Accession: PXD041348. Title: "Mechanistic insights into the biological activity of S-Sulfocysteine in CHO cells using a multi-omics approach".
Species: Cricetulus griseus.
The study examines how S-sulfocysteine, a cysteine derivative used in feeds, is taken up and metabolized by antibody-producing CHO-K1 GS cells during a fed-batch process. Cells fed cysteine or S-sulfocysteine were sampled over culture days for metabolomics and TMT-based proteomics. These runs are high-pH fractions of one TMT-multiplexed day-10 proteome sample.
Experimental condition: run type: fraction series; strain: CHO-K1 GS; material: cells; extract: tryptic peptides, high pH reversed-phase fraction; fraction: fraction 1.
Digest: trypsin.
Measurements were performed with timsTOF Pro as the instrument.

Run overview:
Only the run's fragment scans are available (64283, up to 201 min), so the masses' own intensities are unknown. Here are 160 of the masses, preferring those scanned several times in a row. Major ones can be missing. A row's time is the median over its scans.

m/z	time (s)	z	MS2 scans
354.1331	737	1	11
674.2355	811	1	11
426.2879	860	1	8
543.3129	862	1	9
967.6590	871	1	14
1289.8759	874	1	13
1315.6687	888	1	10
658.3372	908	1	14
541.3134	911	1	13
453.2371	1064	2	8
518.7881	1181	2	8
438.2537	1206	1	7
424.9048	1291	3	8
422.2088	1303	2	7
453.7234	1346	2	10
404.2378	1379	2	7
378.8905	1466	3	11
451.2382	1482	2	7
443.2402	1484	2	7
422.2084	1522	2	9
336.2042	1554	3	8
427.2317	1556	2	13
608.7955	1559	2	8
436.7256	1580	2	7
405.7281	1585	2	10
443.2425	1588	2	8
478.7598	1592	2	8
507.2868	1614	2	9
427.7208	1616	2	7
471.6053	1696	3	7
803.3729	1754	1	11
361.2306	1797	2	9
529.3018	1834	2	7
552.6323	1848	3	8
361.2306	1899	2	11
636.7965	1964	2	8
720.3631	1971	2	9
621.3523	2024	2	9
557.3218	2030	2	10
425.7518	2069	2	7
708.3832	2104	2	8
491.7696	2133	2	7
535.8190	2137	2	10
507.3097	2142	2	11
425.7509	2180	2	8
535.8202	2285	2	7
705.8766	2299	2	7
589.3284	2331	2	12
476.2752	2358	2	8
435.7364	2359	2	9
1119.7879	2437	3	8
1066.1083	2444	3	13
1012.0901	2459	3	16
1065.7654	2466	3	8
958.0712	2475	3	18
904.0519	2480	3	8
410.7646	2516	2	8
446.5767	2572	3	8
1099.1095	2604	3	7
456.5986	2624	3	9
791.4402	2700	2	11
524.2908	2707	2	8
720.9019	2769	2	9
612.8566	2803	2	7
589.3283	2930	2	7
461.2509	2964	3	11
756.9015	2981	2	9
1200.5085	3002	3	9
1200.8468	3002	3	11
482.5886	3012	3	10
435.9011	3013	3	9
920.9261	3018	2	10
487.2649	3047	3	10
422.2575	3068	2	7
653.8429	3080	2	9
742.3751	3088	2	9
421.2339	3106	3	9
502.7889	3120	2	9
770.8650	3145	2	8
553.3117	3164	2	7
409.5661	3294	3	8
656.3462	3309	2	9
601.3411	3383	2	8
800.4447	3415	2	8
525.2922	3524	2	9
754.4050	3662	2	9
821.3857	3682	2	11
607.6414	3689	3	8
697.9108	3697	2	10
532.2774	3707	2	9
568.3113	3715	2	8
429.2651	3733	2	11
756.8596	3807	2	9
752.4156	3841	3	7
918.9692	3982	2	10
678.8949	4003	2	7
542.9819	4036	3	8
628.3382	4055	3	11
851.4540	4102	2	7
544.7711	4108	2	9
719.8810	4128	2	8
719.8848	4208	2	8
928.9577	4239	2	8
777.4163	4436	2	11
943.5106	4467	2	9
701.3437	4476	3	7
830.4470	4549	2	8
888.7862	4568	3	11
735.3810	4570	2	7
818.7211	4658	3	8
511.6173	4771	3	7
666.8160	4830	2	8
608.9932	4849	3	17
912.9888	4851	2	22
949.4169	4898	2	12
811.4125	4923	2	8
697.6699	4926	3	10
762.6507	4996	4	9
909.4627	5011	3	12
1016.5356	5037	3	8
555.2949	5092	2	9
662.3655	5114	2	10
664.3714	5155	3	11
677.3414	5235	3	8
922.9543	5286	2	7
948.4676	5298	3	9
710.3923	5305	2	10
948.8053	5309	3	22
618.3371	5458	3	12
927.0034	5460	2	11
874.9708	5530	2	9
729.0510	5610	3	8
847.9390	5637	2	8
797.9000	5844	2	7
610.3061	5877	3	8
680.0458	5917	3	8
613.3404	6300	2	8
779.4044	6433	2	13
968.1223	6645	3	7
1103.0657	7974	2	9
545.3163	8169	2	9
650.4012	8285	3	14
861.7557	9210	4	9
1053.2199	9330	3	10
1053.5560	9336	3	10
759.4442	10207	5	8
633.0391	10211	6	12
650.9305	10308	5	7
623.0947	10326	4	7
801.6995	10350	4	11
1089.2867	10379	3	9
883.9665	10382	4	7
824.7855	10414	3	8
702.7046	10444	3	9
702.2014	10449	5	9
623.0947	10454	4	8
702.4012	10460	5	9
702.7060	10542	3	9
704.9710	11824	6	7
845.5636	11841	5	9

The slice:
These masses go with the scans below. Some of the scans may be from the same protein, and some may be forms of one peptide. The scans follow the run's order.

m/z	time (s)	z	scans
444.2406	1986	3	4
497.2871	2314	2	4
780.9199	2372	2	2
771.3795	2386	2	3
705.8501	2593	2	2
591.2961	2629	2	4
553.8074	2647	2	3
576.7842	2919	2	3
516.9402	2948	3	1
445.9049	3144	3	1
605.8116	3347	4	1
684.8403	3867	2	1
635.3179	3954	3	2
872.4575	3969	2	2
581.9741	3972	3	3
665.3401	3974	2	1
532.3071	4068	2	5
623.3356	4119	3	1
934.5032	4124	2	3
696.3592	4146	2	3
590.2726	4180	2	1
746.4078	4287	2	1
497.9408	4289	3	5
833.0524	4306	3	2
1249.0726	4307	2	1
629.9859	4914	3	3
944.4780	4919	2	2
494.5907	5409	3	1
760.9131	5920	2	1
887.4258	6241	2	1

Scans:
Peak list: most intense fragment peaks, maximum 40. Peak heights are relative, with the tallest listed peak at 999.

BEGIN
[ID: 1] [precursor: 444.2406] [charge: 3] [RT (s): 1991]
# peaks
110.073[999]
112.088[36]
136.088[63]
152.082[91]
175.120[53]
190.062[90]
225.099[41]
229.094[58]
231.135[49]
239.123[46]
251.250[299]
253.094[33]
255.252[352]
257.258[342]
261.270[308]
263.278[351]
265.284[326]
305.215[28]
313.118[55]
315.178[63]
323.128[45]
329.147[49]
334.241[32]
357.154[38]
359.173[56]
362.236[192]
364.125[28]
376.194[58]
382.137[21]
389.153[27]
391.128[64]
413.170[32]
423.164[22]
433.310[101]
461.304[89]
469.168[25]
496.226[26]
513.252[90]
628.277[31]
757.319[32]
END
Sequence: no reliable match

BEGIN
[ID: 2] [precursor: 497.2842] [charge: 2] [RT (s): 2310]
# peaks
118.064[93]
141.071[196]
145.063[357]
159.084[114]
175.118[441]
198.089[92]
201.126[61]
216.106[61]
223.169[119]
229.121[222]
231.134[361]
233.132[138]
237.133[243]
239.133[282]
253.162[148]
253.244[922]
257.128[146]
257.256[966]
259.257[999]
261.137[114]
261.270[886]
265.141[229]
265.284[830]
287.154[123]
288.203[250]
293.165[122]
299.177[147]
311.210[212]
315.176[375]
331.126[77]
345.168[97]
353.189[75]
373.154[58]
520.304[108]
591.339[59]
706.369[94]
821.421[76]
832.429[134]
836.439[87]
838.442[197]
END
Sequence: [TMTpro]-ASGADLR
Reliability: 90%
Source protein: Microtubule-associated protein 6 isoform X3 (Map6, A0A9J7FQ74)
Matched peaks:
| m/z | ion |
|---|---|
| 175.118 | y1 |
| 229.121 | y4-NH3++ |
| 288.203 | y2 |
| 520.304 | b3 |
| 591.339 | b4 |
| 706.369 | b5 |

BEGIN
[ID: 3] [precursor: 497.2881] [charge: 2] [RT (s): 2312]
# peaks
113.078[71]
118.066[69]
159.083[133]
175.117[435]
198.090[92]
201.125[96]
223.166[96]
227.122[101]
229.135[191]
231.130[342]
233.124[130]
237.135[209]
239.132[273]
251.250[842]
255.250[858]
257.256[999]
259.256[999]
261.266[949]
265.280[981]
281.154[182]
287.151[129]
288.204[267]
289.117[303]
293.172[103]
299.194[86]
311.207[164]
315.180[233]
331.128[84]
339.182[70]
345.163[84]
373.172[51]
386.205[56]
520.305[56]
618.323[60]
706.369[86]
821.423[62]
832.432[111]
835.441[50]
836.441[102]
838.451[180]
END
The same precursor as scan 2 and at about the same time. Recurring here: that scan's b3, b5, y1 and y2.
Sequence: [TMTpro]-ASGADLR
Reliability: 90%
Source protein: Microtubule-associated protein 6 isoform X3 (Map6, A0A9J7FQ74)
Matched peaks:
| m/z | ion |
|---|---|
| 175.117 | y1 |
| 288.204 | y2 |
| 386.205 | y3-NH3 |
| 520.305 | b3 |
| 618.323 | y6 |
| 706.369 | b5 |

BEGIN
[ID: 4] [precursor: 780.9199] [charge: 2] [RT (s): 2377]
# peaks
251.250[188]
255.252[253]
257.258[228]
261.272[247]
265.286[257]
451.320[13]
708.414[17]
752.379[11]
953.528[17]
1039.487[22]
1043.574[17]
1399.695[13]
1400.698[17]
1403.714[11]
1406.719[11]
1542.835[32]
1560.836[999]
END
Sequence: [TMTpro]-ESSGSTGEAK[TMTpro]
Reliability: 90%
Source protein: protein-histidine N-methyltransferase (Setd3, G3HIW3)
Matched peaks:
| m/z | ion |
|---|---|
| 451.320 | y1 |
| 708.414 | y4 |
| 752.379 | b5 |
| 953.528 | y7 |
| 1039.487 | b8 |
| 1560.836 | precursor |

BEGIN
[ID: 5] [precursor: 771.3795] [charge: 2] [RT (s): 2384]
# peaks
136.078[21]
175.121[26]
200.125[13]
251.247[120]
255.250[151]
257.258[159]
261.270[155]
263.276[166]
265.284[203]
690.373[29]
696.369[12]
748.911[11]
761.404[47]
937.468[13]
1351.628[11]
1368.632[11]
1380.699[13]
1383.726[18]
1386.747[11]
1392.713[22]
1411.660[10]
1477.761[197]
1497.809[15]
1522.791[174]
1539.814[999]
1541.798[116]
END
Sequence: none found

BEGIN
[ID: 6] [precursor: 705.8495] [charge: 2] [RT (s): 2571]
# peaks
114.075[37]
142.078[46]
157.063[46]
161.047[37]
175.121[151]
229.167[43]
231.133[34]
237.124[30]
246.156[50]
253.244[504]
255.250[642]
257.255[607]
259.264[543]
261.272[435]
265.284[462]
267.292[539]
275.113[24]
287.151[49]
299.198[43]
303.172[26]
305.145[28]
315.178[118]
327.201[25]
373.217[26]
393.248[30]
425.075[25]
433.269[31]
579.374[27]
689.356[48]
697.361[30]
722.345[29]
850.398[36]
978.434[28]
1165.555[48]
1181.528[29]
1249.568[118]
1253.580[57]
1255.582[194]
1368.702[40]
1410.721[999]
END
Sequence: [TMTpro]-QC[Carbamidomethyl]EQLSDAR
Reliability: 70%
Source protein: Ribonuclease inhibitor (Rnh1, A0A061IDQ0), if the peptide is right
Matched peaks:
| m/z | ion |
|---|---|
| 175.121 | y1 |
| 246.156 | y2 |
| 433.269 | b1 |
| 689.356 | y6 |
| 722.345 | b3 |
| 850.398 | b4 |
| 978.434 | y8 |
| 1165.555 | b7 |

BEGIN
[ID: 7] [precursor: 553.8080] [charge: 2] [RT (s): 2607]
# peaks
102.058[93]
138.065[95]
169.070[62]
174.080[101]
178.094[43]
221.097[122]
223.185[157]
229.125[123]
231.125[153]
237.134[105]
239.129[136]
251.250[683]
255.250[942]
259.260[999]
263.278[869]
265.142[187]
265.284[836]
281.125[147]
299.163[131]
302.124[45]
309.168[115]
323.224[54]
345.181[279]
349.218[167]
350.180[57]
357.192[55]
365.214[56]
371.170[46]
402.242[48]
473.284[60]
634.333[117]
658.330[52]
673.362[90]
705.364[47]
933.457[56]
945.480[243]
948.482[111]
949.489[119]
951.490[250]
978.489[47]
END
Sequence: [TMTpro]-EAEANLR
Reliability: 40%
Source protein: E3 ubiquitin-protein ligase (H671_5g15090, G3H4J1), if the peptide is right
Matched peaks:
| m/z | ion |
|---|---|
| 402.242 | y3 |
| 473.284 | y4 |
| 634.333 | b3 |
| 673.362 | y6 |
| 705.364 | b4 |

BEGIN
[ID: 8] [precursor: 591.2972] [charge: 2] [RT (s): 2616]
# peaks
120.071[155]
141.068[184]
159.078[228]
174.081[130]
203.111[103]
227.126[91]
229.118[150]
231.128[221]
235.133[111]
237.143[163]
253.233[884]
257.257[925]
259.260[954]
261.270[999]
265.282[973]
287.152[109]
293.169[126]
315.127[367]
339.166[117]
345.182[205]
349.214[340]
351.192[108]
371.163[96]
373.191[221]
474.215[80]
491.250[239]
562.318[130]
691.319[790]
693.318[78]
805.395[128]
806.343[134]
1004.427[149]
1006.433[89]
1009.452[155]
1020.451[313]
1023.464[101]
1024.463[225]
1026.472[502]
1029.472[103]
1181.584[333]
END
Sequence: [TMTpro]-ADAENAMR
Reliability: 90%
Source protein: Nuclear cap-binding protein subunit 2 (Ncbp2, G3GSK1)
Matched peaks:
| m/z | ion |
|---|---|
| 474.215 | y4-NH3 |
| 562.318 | b3 |
| 691.319 | y6 |
| 805.395 | b5 |
| 806.343 | y7 |
| 1181.584 | precursor |

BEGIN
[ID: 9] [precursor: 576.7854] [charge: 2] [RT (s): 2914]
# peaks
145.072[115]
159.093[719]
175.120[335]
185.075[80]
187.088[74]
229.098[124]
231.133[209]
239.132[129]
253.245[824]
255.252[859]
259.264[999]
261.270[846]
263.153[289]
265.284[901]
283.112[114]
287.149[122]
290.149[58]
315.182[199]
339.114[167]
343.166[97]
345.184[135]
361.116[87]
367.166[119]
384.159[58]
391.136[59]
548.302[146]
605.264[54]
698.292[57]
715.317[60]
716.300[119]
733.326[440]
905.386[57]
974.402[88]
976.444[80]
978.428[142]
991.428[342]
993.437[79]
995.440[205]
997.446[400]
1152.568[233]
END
Sequence: unknown

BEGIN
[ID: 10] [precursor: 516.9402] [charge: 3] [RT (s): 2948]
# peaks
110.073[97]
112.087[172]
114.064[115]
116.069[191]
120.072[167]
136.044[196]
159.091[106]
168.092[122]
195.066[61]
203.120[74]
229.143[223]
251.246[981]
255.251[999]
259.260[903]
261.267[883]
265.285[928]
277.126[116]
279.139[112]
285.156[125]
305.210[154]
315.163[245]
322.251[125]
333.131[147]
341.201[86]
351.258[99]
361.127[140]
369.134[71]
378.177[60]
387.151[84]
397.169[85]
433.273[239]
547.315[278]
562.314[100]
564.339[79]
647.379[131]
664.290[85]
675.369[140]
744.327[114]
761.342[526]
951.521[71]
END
Sequence: [TMTpro]-QNQIPTEDGSR
Reliability: 90%
Source protein: protein-histidine N-methyltransferase (Setd3, G3HIW3)
Matched peaks:
| m/z | ion |
|---|---|
| 112.087 | Imm-R-NH3 |
| 433.273 | b1 |
| 547.315 | b2 |
| 647.379 | a3 |
| 664.290 | y6 |
| 675.369 | b3 |
| 761.342 | y7 |

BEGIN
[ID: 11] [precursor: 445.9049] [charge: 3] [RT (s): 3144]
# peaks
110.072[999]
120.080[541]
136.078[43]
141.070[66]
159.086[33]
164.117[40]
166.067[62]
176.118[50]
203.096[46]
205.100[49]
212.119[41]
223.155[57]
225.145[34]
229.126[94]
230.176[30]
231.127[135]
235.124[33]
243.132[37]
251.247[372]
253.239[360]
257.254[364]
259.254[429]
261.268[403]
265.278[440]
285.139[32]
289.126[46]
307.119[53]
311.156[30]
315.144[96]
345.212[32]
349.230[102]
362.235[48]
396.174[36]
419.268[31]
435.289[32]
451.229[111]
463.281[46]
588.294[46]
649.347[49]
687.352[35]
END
Sequence: [TMTpro]-GTADVHFER
Reliability: 20%
Alternative assignments: [TMTpro]-GTSHTPFER [10%]
Source protein: ethanolamine-phosphate cytidylyltransferase (H671_7g18351, A0A061I3B5), if the peptide is right
Matched peaks (top candidate):
| m/z | ion |
|---|---|
| 110.072 | Imm-H |
| 120.080 | Imm-F |
| 362.235 | b1 |
| 435.289 | a2 |
| 451.229 | y3 |
| 463.281 | b2 |
| 588.294 | y4 |
| 649.347 | b4 |
| 687.352 | y5 |

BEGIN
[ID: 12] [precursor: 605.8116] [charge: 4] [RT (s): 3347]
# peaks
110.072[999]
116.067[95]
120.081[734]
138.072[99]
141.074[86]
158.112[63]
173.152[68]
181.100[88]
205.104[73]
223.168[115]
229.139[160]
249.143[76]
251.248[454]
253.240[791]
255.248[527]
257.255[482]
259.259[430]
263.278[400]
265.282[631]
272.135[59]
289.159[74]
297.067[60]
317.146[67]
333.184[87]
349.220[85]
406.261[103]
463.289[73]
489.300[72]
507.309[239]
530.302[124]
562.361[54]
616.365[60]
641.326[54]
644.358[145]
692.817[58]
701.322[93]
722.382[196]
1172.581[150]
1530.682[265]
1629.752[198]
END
Sequence: [TMTpro]-TTHFVEGGN[Deamidated]AGNREDQINR
Reliability: 40%
Alternative assignments: [TMTpro]-TTHFVEGGNAGNREDQINR picked at isotope +1 [15%]; [TMTpro]-TTHFVEGGNAGN[Deamidated]REDQINR [10%]
Source protein: 60S ribosomal protein L7 (I79_015549, G3HX33), if the peptide is right
Matched peaks (top candidate):
| m/z | ion |
|---|---|
| 110.072 | Imm-H |
| 120.081 | Imm-F |
| 272.135 | y2-NH3 |
| 289.159 | y2 |
| 406.261 | b1 |
| 489.300 | b2-H2O |
| 507.309 | b2 |
| 530.302 | y4 |
| 616.365 | a3 |
| 644.358 | b3 |
| 692.817 | y13-NH3++ |
| 701.322 | y13++ |
| 1172.581 | y10 |
| 1530.682 | y14 |
| 1629.752 | y15 |

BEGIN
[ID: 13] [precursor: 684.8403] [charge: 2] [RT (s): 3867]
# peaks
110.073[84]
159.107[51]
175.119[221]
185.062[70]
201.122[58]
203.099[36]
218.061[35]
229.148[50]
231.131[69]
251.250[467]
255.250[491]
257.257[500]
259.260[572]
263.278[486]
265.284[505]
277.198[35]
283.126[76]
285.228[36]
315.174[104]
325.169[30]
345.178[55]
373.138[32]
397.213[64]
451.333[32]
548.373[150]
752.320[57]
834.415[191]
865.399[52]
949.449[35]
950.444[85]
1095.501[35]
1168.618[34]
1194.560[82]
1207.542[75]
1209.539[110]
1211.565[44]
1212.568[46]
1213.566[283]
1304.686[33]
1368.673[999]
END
Sequence: [TMTpro]-DDC[Carbamidomethyl]GLTEVR
Reliability: 85%
Source protein: Ribonuclease inhibitor (Rnh1, A0A061IDQ0)
Matched peaks:
| m/z | ion |
|---|---|
| 175.119 | y1 |
| 752.320 | b4 |
| 834.415 | y7 |
| 865.399 | b5 |
| 949.449 | y8 |
| 1095.501 | b7 |
| 1194.560 | b8 |
| 1368.673 | precursor |

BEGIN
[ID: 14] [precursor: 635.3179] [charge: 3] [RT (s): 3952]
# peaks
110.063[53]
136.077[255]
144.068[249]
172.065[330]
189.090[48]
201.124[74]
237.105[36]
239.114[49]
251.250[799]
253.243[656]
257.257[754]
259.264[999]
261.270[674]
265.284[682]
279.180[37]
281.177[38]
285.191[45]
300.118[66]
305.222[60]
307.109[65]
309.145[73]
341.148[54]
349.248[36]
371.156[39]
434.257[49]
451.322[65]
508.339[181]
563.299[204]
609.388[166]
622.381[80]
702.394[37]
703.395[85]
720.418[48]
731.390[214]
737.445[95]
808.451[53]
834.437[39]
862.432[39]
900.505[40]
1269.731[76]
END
Sequence: [TMTpro]-EEPAMSM[Oxidation]DANGK[TMTpro]
Reliability: 85%
Alternative assignments: [TMTpro]-EEPAM[Oxidation]SMDANGK[TMTpro] [5%]
Source protein: Coatomer subunit beta' (Copb2, A0A8C2L9G7)
Matched peaks (top candidate):
| m/z | ion |
|---|---|
| 434.257 | b1 |
| 451.322 | y1 |
| 508.339 | y2 |
| 563.299 | b2 |
| 622.381 | y3 |
| 703.395 | a4 |
| 731.390 | b4 |
| 808.451 | y5 |
| 834.437 | a5 |
| 862.432 | b5 |

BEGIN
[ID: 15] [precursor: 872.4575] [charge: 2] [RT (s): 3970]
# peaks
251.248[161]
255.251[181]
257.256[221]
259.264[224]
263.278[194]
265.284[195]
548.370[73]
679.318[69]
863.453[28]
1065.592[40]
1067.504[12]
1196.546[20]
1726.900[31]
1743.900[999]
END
Sequence: [TMTpro]-DGSDPYQEPK[TMTpro]
Reliability: 90%
Source protein: ethanolamine-phosphate cytidylyltransferase (H671_7g18351, A0A061I3B5)
Matched peaks:
| m/z | ion |
|---|---|
| 548.370 | y2 |
| 679.318 | b4 |
| 863.453 | precursor-H2O++ |
| 1065.592 | y6 |
| 1067.504 | b7 |
| 1196.546 | b8 |
| 1743.900 | precursor |

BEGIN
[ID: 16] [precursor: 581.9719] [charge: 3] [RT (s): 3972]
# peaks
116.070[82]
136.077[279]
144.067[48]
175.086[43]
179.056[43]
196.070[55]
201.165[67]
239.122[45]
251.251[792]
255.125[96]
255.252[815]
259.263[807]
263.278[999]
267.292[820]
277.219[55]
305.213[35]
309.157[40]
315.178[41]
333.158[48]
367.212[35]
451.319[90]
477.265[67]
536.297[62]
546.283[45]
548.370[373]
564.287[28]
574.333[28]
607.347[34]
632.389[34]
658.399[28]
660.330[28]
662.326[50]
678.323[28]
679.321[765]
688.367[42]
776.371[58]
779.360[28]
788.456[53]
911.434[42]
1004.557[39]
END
Sequence: [TMTpro]-DGSDPYQEPK[TMTpro]
Reliability: 99%
Source protein: ethanolamine-phosphate cytidylyltransferase (H671_7g18351, A0A061I3B5)
Matched peaks:
| m/z | ion |
|---|---|
| 136.077 | Imm-Y |
| 305.213 | whole tag |
| 451.319 | y1 |
| 477.265 | b2 |
| 536.297 | a3 |
| 546.283 | b3-H2O |
| 548.370 | y2 |
| 564.287 | b3 |
| 679.321 | b4 |
| 776.371 | b5 |

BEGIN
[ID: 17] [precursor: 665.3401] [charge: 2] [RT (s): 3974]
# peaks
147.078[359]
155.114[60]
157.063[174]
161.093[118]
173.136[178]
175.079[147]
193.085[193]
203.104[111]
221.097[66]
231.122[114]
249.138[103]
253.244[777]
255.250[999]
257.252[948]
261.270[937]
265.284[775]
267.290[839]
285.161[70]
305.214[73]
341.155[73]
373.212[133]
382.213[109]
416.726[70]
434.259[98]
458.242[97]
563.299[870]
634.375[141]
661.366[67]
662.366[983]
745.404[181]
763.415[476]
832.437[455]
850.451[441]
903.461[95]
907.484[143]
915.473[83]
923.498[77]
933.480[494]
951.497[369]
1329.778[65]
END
Sequence: [TMTpro]-EEVTSTVSSS
Reliability: 99%
Source protein: Microtubule-associated protein 6 isoform X3 (Map6, A0A9J7FQ74)
Matched peaks:
| m/z | ion |
|---|---|
| 193.085 | y2 |
| 305.214 | whole tag |
| 434.259 | b1 |
| 563.299 | b2 |
| 634.375 | a3 |
| 662.366 | b3 |
| 745.404 | b4-H2O |
| 763.415 | b4 |
| 832.437 | b5-H2O |
| 850.451 | b5 |
| 923.498 | a6 |
| 933.480 | b6-H2O |
| 951.497 | b6 |

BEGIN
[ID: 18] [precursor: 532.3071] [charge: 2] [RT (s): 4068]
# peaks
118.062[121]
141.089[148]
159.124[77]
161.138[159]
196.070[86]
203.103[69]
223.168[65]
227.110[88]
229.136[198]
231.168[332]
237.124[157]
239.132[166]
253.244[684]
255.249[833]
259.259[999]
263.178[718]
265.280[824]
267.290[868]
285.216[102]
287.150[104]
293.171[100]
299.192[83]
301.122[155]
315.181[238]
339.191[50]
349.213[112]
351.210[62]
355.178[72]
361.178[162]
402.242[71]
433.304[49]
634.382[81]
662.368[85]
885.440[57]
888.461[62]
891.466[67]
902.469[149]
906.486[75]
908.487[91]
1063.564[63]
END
Sequence: unidentified

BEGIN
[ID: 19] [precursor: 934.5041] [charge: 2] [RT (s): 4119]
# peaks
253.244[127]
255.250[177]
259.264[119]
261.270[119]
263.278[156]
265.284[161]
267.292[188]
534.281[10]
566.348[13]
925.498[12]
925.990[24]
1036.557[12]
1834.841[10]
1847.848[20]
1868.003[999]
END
Sequence: [TMTpro]-GGDGQINEQVDK[TMTpro]
Reliability: 90%
Source protein: Peroxisomal membrane protein PEX14 (Pex14, A0A8C2N2E8)
Matched peaks:
| m/z | ion |
|---|---|
| 534.281 | b3 |
| 566.348 | y2 |
| 925.498 | precursor-H2O++ |
| 925.990 | precursor-NH3++ |
| 1036.557 | y6 |
| 1868.003 | precursor |

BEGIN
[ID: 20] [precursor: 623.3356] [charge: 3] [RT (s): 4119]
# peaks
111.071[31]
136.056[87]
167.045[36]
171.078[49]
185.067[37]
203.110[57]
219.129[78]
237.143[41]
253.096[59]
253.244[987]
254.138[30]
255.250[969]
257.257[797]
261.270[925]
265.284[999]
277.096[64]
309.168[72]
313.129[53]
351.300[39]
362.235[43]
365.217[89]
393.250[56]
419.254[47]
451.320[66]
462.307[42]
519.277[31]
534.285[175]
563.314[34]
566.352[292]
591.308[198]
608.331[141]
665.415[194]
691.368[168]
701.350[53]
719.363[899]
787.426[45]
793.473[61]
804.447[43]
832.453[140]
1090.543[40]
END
Sequence: [TMTpro]-GGDGQINEQVDK[TMTpro]
Reliability: 99%
Source protein: Peroxisomal membrane protein PEX14 (Pex14, A0A8C2N2E8)
Matched peaks:
| m/z | ion |
|---|---|
| 362.235 | b1 |
| 419.254 | b2 |
| 451.320 | y1 |
| 534.285 | b3 |
| 563.314 | a4 |
| 566.352 | y2 |
| 591.308 | b4 |
| 665.415 | y3 |
| 691.368 | a5 |
| 701.350 | b5-H2O |
| 719.363 | b5 |
| 793.473 | y4 |
| 832.453 | b6 |

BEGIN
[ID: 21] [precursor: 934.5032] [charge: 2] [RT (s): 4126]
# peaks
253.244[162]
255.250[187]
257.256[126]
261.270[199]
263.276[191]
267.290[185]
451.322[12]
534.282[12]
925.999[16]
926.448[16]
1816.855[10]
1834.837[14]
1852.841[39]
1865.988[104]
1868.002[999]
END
Sequence: [TMTpro]-GGDGQINEQVDK[TMTpro]
Reliability: 60%
Source protein: Peroxisomal membrane protein PEX14 (Pex14, A0A8C2N2E8), if the peptide is right
Matched peaks:
| m/z | ion |
|---|---|
| 451.322 | y1 |
| 534.282 | b3 |
| 925.999 | precursor-NH3++ |
| 1868.002 | precursor |

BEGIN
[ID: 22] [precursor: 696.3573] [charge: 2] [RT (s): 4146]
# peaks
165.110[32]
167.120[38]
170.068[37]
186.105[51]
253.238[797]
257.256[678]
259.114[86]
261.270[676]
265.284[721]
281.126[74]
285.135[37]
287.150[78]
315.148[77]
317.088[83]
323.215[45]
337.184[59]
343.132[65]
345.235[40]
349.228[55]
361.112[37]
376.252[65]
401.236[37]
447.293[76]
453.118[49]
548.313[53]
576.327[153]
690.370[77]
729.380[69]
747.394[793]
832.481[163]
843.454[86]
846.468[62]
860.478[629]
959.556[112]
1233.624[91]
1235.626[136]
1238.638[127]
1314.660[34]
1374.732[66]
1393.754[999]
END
Sequence: [TMTpro]-AAENGLVNGEN
Reliability: 99%
Source protein: protein-histidine N-methyltransferase (Setd3, G3HIW3)
Matched peaks:
| m/z | ion |
|---|---|
| 376.252 | b1 |
| 447.293 | b2 |
| 576.327 | b3 |
| 690.370 | b4 |
| 729.380 | b5-H2O |
| 747.394 | b5 |
| 832.481 | a6 |
| 843.454 | b6-NH3 |
| 860.478 | b6 |
| 959.556 | b7 |

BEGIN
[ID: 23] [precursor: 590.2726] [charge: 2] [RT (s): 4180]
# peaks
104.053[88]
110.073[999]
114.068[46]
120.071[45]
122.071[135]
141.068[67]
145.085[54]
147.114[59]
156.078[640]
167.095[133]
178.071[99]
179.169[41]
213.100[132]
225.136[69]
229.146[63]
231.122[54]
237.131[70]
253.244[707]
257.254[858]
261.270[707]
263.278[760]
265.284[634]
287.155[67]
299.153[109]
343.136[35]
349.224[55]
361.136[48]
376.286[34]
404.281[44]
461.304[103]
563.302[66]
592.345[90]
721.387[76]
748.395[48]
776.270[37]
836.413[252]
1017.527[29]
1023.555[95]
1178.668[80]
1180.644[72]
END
Sequence: [TMTpro]-VGMEDMGH
Reliability: 99%
Source protein: Tubulointerstitial nephritis antigen-like (Tinagl1, G3H1W4)
Matched peaks:
| m/z | ion |
|---|---|
| 104.053 | Imm-M |
| 110.073 | Imm-H |
| 156.078 | y1 |
| 213.100 | y2 |
| 376.286 | a1 |
| 404.281 | b1 |
| 461.304 | b2 |
| 592.345 | b3 |
| 721.387 | b4 |
| 776.270 | y7 |
| 836.413 | b5 |

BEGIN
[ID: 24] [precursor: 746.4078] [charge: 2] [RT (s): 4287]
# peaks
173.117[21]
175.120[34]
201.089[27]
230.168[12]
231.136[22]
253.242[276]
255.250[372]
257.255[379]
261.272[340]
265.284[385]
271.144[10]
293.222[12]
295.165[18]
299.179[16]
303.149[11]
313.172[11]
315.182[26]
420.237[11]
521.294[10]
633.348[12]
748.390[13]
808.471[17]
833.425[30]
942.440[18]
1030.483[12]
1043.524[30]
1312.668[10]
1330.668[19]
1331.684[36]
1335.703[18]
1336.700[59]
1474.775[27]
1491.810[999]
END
Sequence: [TMTpro]-DTYEEVK[TMTpro]
Reliability: 90%
Source protein: ethanolamine-phosphate cytidylyltransferase (H671_7g18351, A0A061I3B5)
Matched peaks:
| m/z | ion |
|---|---|
| 420.237 | b1 |
| 521.294 | b2 |
| 808.471 | y4 |
| 942.440 | b5 |
| 1491.810 | precursor |

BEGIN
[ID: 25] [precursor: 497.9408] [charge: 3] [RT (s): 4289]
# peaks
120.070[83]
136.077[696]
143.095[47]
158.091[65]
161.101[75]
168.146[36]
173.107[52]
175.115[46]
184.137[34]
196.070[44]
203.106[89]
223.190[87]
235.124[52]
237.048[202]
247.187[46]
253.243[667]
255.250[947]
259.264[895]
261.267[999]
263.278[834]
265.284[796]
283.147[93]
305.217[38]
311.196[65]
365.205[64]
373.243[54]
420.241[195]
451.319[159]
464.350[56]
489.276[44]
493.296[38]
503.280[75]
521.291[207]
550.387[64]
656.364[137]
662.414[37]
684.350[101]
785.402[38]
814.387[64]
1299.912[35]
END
Sequence: [TMTpro]-DTYEEVK[TMTpro]
Reliability: 90%
Source protein: ethanolamine-phosphate cytidylyltransferase (H671_7g18351, A0A061I3B5)
Matched peaks:
| m/z | ion |
|---|---|
| 136.077 | Imm-Y |
| 420.241 | b1 |
| 451.319 | y1 |
| 493.296 | a2 |
| 503.280 | b2-H2O |
| 521.291 | b2 |
| 550.387 | y2 |
| 684.350 | b3 |

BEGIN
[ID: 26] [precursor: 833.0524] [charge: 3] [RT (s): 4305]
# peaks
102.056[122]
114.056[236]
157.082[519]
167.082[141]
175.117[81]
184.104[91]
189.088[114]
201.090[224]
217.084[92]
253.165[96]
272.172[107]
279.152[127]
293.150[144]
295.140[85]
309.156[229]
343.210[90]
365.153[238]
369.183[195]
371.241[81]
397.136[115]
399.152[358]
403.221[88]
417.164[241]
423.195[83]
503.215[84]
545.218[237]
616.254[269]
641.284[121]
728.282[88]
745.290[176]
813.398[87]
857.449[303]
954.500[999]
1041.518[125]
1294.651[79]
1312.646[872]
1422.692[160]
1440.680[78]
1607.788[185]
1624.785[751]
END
Sequence: [Acetyl]-ASSEQAEQPSQPSSSPGSENVVPR
Reliability: 99%
Source protein: Peroxisomal membrane protein PEX14 (Pex14, A0A8C2N2E8)
Matched peaks:
| m/z | ion |
|---|---|
| 102.056 | Imm-E |
| 114.056 | b1 |
| 175.117 | y1 |
| 201.090 | b2 |
| 272.172 | y2 |
| 371.241 | y3 |
| 399.152 | b4-H2O |
| 417.164 | b4 |
| 545.218 | b5 |
| 616.254 | b6 |
| 728.282 | b7-NH3 |
| 745.290 | b7 |
| 857.449 | y8 |
| 954.500 | y9 |
| 1041.518 | y10 |
| 1294.651 | y13-H2O |
| 1312.646 | y13 |
| 1422.692 | y14-H2O |
| 1440.680 | y14 |
| 1607.788 | y16-NH3 |
| 1624.785 | y16 |

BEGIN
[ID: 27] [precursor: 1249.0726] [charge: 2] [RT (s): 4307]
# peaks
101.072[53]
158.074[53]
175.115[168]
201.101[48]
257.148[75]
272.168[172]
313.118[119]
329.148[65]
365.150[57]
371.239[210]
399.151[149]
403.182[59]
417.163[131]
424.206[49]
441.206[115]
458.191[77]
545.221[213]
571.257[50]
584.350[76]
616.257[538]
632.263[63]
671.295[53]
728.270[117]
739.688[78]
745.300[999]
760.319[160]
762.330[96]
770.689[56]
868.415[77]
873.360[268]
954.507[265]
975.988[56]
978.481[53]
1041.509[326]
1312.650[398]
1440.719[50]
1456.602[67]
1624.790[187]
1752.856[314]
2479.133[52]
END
Same neutral mass as scan 26, at another charge and at about the same time. The peaks in common include scan 26's b5, b6, b7, y2, y3, y9, y13 and y16.
Sequence: [Acetyl]-ASSEQAEQPSQPSSSPGSENVVPR
Reliability: 99%
Source protein: Peroxisomal membrane protein PEX14 (Pex14, A0A8C2N2E8)
Matched peaks:
| m/z | ion |
|---|---|
| 101.072 | Imm-Q |
| 272.168 | y2 |
| 329.148 | int(EQA) |
| 371.239 | y3 |
| 399.151 | b4-H2O |
| 417.163 | b4 |
| 441.206 | int(QPSQ) |
| 458.191 | int(EQAE) |
| 545.221 | b5 |
| 584.350 | y5 |
| 616.257 | b6 |
| 728.270 | b7-NH3 |
| 745.300 | b7 |
| 868.415 | y17-NH3++ |
| 873.360 | b8 |
| 954.507 | y9 |
| 1312.650 | y13 |
| 1440.719 | y14 |
| 1456.602 | b14 |
| 1624.790 | y16 |
| 1752.856 | y17 |

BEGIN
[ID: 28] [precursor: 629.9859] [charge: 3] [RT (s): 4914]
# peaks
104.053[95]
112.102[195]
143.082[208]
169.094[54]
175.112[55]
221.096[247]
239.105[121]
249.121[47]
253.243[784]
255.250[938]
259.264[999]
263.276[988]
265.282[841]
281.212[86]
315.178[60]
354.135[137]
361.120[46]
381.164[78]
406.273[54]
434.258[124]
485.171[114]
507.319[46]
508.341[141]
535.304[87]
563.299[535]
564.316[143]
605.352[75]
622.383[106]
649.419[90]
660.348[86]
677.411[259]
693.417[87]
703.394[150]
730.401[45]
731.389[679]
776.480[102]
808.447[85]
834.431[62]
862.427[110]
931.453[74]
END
Compared with scan 14, this peptide measures about 16.00 Da lighter. Recurring here: scan 14's b1, b2, b4, b5, y2, y3 and y5.
Sequence: [TMTpro]-EEPAMSMDANGK[TMTpro]
Reliability: 99%
Source protein: Coatomer subunit beta' (Copb2, A0A8C2L9G7)
Matched peaks:
| m/z | ion |
|---|---|
| 104.053 | Imm-M |
| 434.258 | b1 |
| 508.341 | y2 |
| 535.304 | a2 |
| 563.299 | b2 |
| 605.352 | y3-NH3 |
| 622.383 | y3 |
| 660.348 | b3 |
| 693.417 | y4 |
| 703.394 | a4 |
| 731.389 | b4 |
| 808.447 | y5 |
| 834.431 | a5 |
| 862.427 | b5 |
| 931.453 | b6-H2O |

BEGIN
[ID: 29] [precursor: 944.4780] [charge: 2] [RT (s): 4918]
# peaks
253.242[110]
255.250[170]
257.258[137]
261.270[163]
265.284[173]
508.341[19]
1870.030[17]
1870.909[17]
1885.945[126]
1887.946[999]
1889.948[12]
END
Sequence: [TMTpro]-EEPAMSMDANGK[TMTpro]
Reliability: 60%
Source protein: Coatomer subunit beta' (Copb2, A0A8C2L9G7), if the peptide is right
Matched peaks:
| m/z | ion |
|---|---|
| 508.341 | y2 |
| 1887.946 | precursor |

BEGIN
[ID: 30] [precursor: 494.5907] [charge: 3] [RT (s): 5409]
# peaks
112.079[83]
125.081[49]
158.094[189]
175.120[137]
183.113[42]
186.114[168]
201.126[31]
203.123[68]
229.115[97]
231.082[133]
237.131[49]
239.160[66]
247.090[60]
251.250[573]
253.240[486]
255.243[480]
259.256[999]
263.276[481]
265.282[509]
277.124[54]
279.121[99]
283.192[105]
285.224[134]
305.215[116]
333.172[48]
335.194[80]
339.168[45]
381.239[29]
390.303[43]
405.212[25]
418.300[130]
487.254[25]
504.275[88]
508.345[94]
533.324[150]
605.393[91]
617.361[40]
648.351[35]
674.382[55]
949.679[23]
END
Sequence: [TMTpro]-LDDC[Carbamidomethyl]GLTEVR
Reliability: 90%
Source protein: Ribonuclease inhibitor (Rnh1, A0A061IDQ0)
Matched peaks:
| m/z | ion |
|---|---|
| 158.094 | y1-NH3 |
| 175.120 | y1 |
| 305.215 | whole tag |
| 390.303 | a1 |
| 418.300 | b1 |
| 487.254 | y4-NH3 |
| 504.275 | y4 |
| 533.324 | b2 |
| 617.361 | y5 |
| 648.351 | b3 |
| 674.382 | y6 |

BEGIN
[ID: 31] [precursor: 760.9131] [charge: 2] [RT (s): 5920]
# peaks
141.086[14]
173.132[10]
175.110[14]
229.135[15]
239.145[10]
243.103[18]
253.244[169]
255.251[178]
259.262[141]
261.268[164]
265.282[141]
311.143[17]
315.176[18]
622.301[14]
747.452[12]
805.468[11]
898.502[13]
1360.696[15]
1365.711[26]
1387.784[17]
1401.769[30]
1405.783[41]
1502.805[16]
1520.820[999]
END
Sequence: [TMTpro]-ELSLAGNELRD
Reliability: 60%
Source protein: Ribonuclease inhibitor (Rnh1, A0A061IDQ0), if the peptide is right
Matched peaks:
| m/z | ion |
|---|---|
| 747.452 | b4 |
| 1387.784 | b10 |
| 1520.820 | precursor |

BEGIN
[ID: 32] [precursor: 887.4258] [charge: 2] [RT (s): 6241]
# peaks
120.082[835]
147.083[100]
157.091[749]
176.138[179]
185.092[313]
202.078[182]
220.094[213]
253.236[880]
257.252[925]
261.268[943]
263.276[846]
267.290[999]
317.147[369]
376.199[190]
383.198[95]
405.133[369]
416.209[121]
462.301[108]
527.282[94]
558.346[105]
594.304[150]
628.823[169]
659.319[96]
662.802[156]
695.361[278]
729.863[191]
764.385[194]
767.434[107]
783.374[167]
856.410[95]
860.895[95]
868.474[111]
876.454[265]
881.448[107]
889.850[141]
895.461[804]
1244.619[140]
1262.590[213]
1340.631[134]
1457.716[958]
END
Sequence: [TMTpro]-SSDTSIFDSNVPSN
Reliability: 99%
Source protein: Zinc finger CCCH domain-containing protein 14 (Zc3h14, A0A8C2M7M1)
Matched peaks:
| m/z | ion |
|---|---|
| 120.082 | Imm-F |
| 220.094 | y2 |
| 317.147 | y3 |
| 416.209 | y4 |
| 594.304 | b3 |
| 695.361 | b4 |
| 764.385 | b5-H2O |
| 895.461 | b6 |
| 1244.619 | b9 |
| 1340.631 | b10-H2O |
| 1457.716 | b11 |

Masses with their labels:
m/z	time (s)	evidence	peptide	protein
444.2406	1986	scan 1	unknown	-
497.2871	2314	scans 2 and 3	[TMTpro]-ASGADLR	Map6
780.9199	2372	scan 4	[TMTpro]-ESSGSTGEAK[TMTpro]	Setd3
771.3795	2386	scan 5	unknown	-
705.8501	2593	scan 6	[TMTpro]-QC[Carbamidomethyl]EQLSDAR (uncertain)	Rnh1, if the peptide is right
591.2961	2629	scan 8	[TMTpro]-ADAENAMR	Ncbp2
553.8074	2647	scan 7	[TMTpro]-EAEANLR (only a guess)	E3 ubiquitin-protein ligase (G3H4J1), if the peptide is right
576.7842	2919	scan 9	unknown	-
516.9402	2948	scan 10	[TMTpro]-QNQIPTEDGSR	Setd3
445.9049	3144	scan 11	[TMTpro]-GTADVHFER (only a guess)	ethanolamine-phosphate cytidylyltransferase (A0A061I3B5), if the peptide is right
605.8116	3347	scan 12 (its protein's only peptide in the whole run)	[TMTpro]-TTHFVEGGN[Deamidated]AGNREDQINR (only a guess)	60S ribosomal protein L7 (G3HX33), if the peptide is right (rests on one peptide)
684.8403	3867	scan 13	[TMTpro]-DDC[Carbamidomethyl]GLTEVR	Rnh1
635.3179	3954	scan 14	[TMTpro]-EEPAMSM[Oxidation]DANGK[TMTpro] (site uncertain)	Copb2
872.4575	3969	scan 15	[TMTpro]-DGSDPYQEPK[TMTpro]	ethanolamine-phosphate cytidylyltransferase (A0A061I3B5)
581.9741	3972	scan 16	[TMTpro]-DGSDPYQEPK[TMTpro]	ethanolamine-phosphate cytidylyltransferase (A0A061I3B5)
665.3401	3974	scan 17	[TMTpro]-EEVTSTVSSS	Map6
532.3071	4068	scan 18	unknown	-
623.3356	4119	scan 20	[TMTpro]-GGDGQINEQVDK[TMTpro]	Pex14
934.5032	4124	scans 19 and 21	[TMTpro]-GGDGQINEQVDK[TMTpro]	Pex14
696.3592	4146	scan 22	[TMTpro]-AAENGLVNGEN	Setd3
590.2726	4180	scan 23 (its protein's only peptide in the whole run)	[TMTpro]-VGMEDMGH	Tinagl1 (rests on one peptide)
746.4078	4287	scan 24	[TMTpro]-DTYEEVK[TMTpro]	ethanolamine-phosphate cytidylyltransferase (A0A061I3B5)
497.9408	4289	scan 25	[TMTpro]-DTYEEVK[TMTpro]	ethanolamine-phosphate cytidylyltransferase (A0A061I3B5)
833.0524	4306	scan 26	[Acetyl]-ASSEQAEQPSQPSSSPGSENVVPR	Pex14
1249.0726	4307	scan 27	[Acetyl]-ASSEQAEQPSQPSSSPGSENVVPR	Pex14
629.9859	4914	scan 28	[TMTpro]-EEPAMSMDANGK[TMTpro]	Copb2
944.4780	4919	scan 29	[TMTpro]-EEPAMSMDANGK[TMTpro] (uncertain)	Copb2, if the peptide is right
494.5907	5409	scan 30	[TMTpro]-LDDC[Carbamidomethyl]GLTEVR	Rnh1
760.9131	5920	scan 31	[TMTpro]-ELSLAGNELRD (uncertain)	Rnh1, if the peptide is right
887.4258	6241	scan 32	[TMTpro]-SSDTSIFDSNVPSN	Zc3h14

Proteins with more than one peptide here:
- Scans 2, 3 and 17: 2 peptides of Microtubule-associated protein 6 isoform X3 (Map6, A0A9J7FQ74). These scans cover residues 227-233 and 466-475 of its 957 residues.
- Scans 4, 10 and 22: 3 peptides of protein-histidine N-methyltransferase (Setd3, G3HIW3). These scans cover residues 255-265, 547-557 and 565-574 of its 577 residues.
- Scans 13 and 30: 2 peptides of Ribonuclease inhibitor (Rnh1, A0A061IDQ0). These scans cover residues 68-77 of its 494 residues. Scans 6 and 31 may belong here too.
- Scans 15, 16, 24 and 25: 2 peptides of ethanolamine-phosphate cytidylyltransferase (H671_7g18351, A0A061I3B5). These scans cover residues 377-383 and 588-597 of its 821 residues. Scan 11 may belong here too.
- Scans 19, 20, 26 and 27: 2 peptides of Peroxisomal membrane protein PEX14 (Pex14, A0A8C2N2E8). These scans cover residues 2-25 and 353-364 of its 378 residues. Scan 21 may belong here too.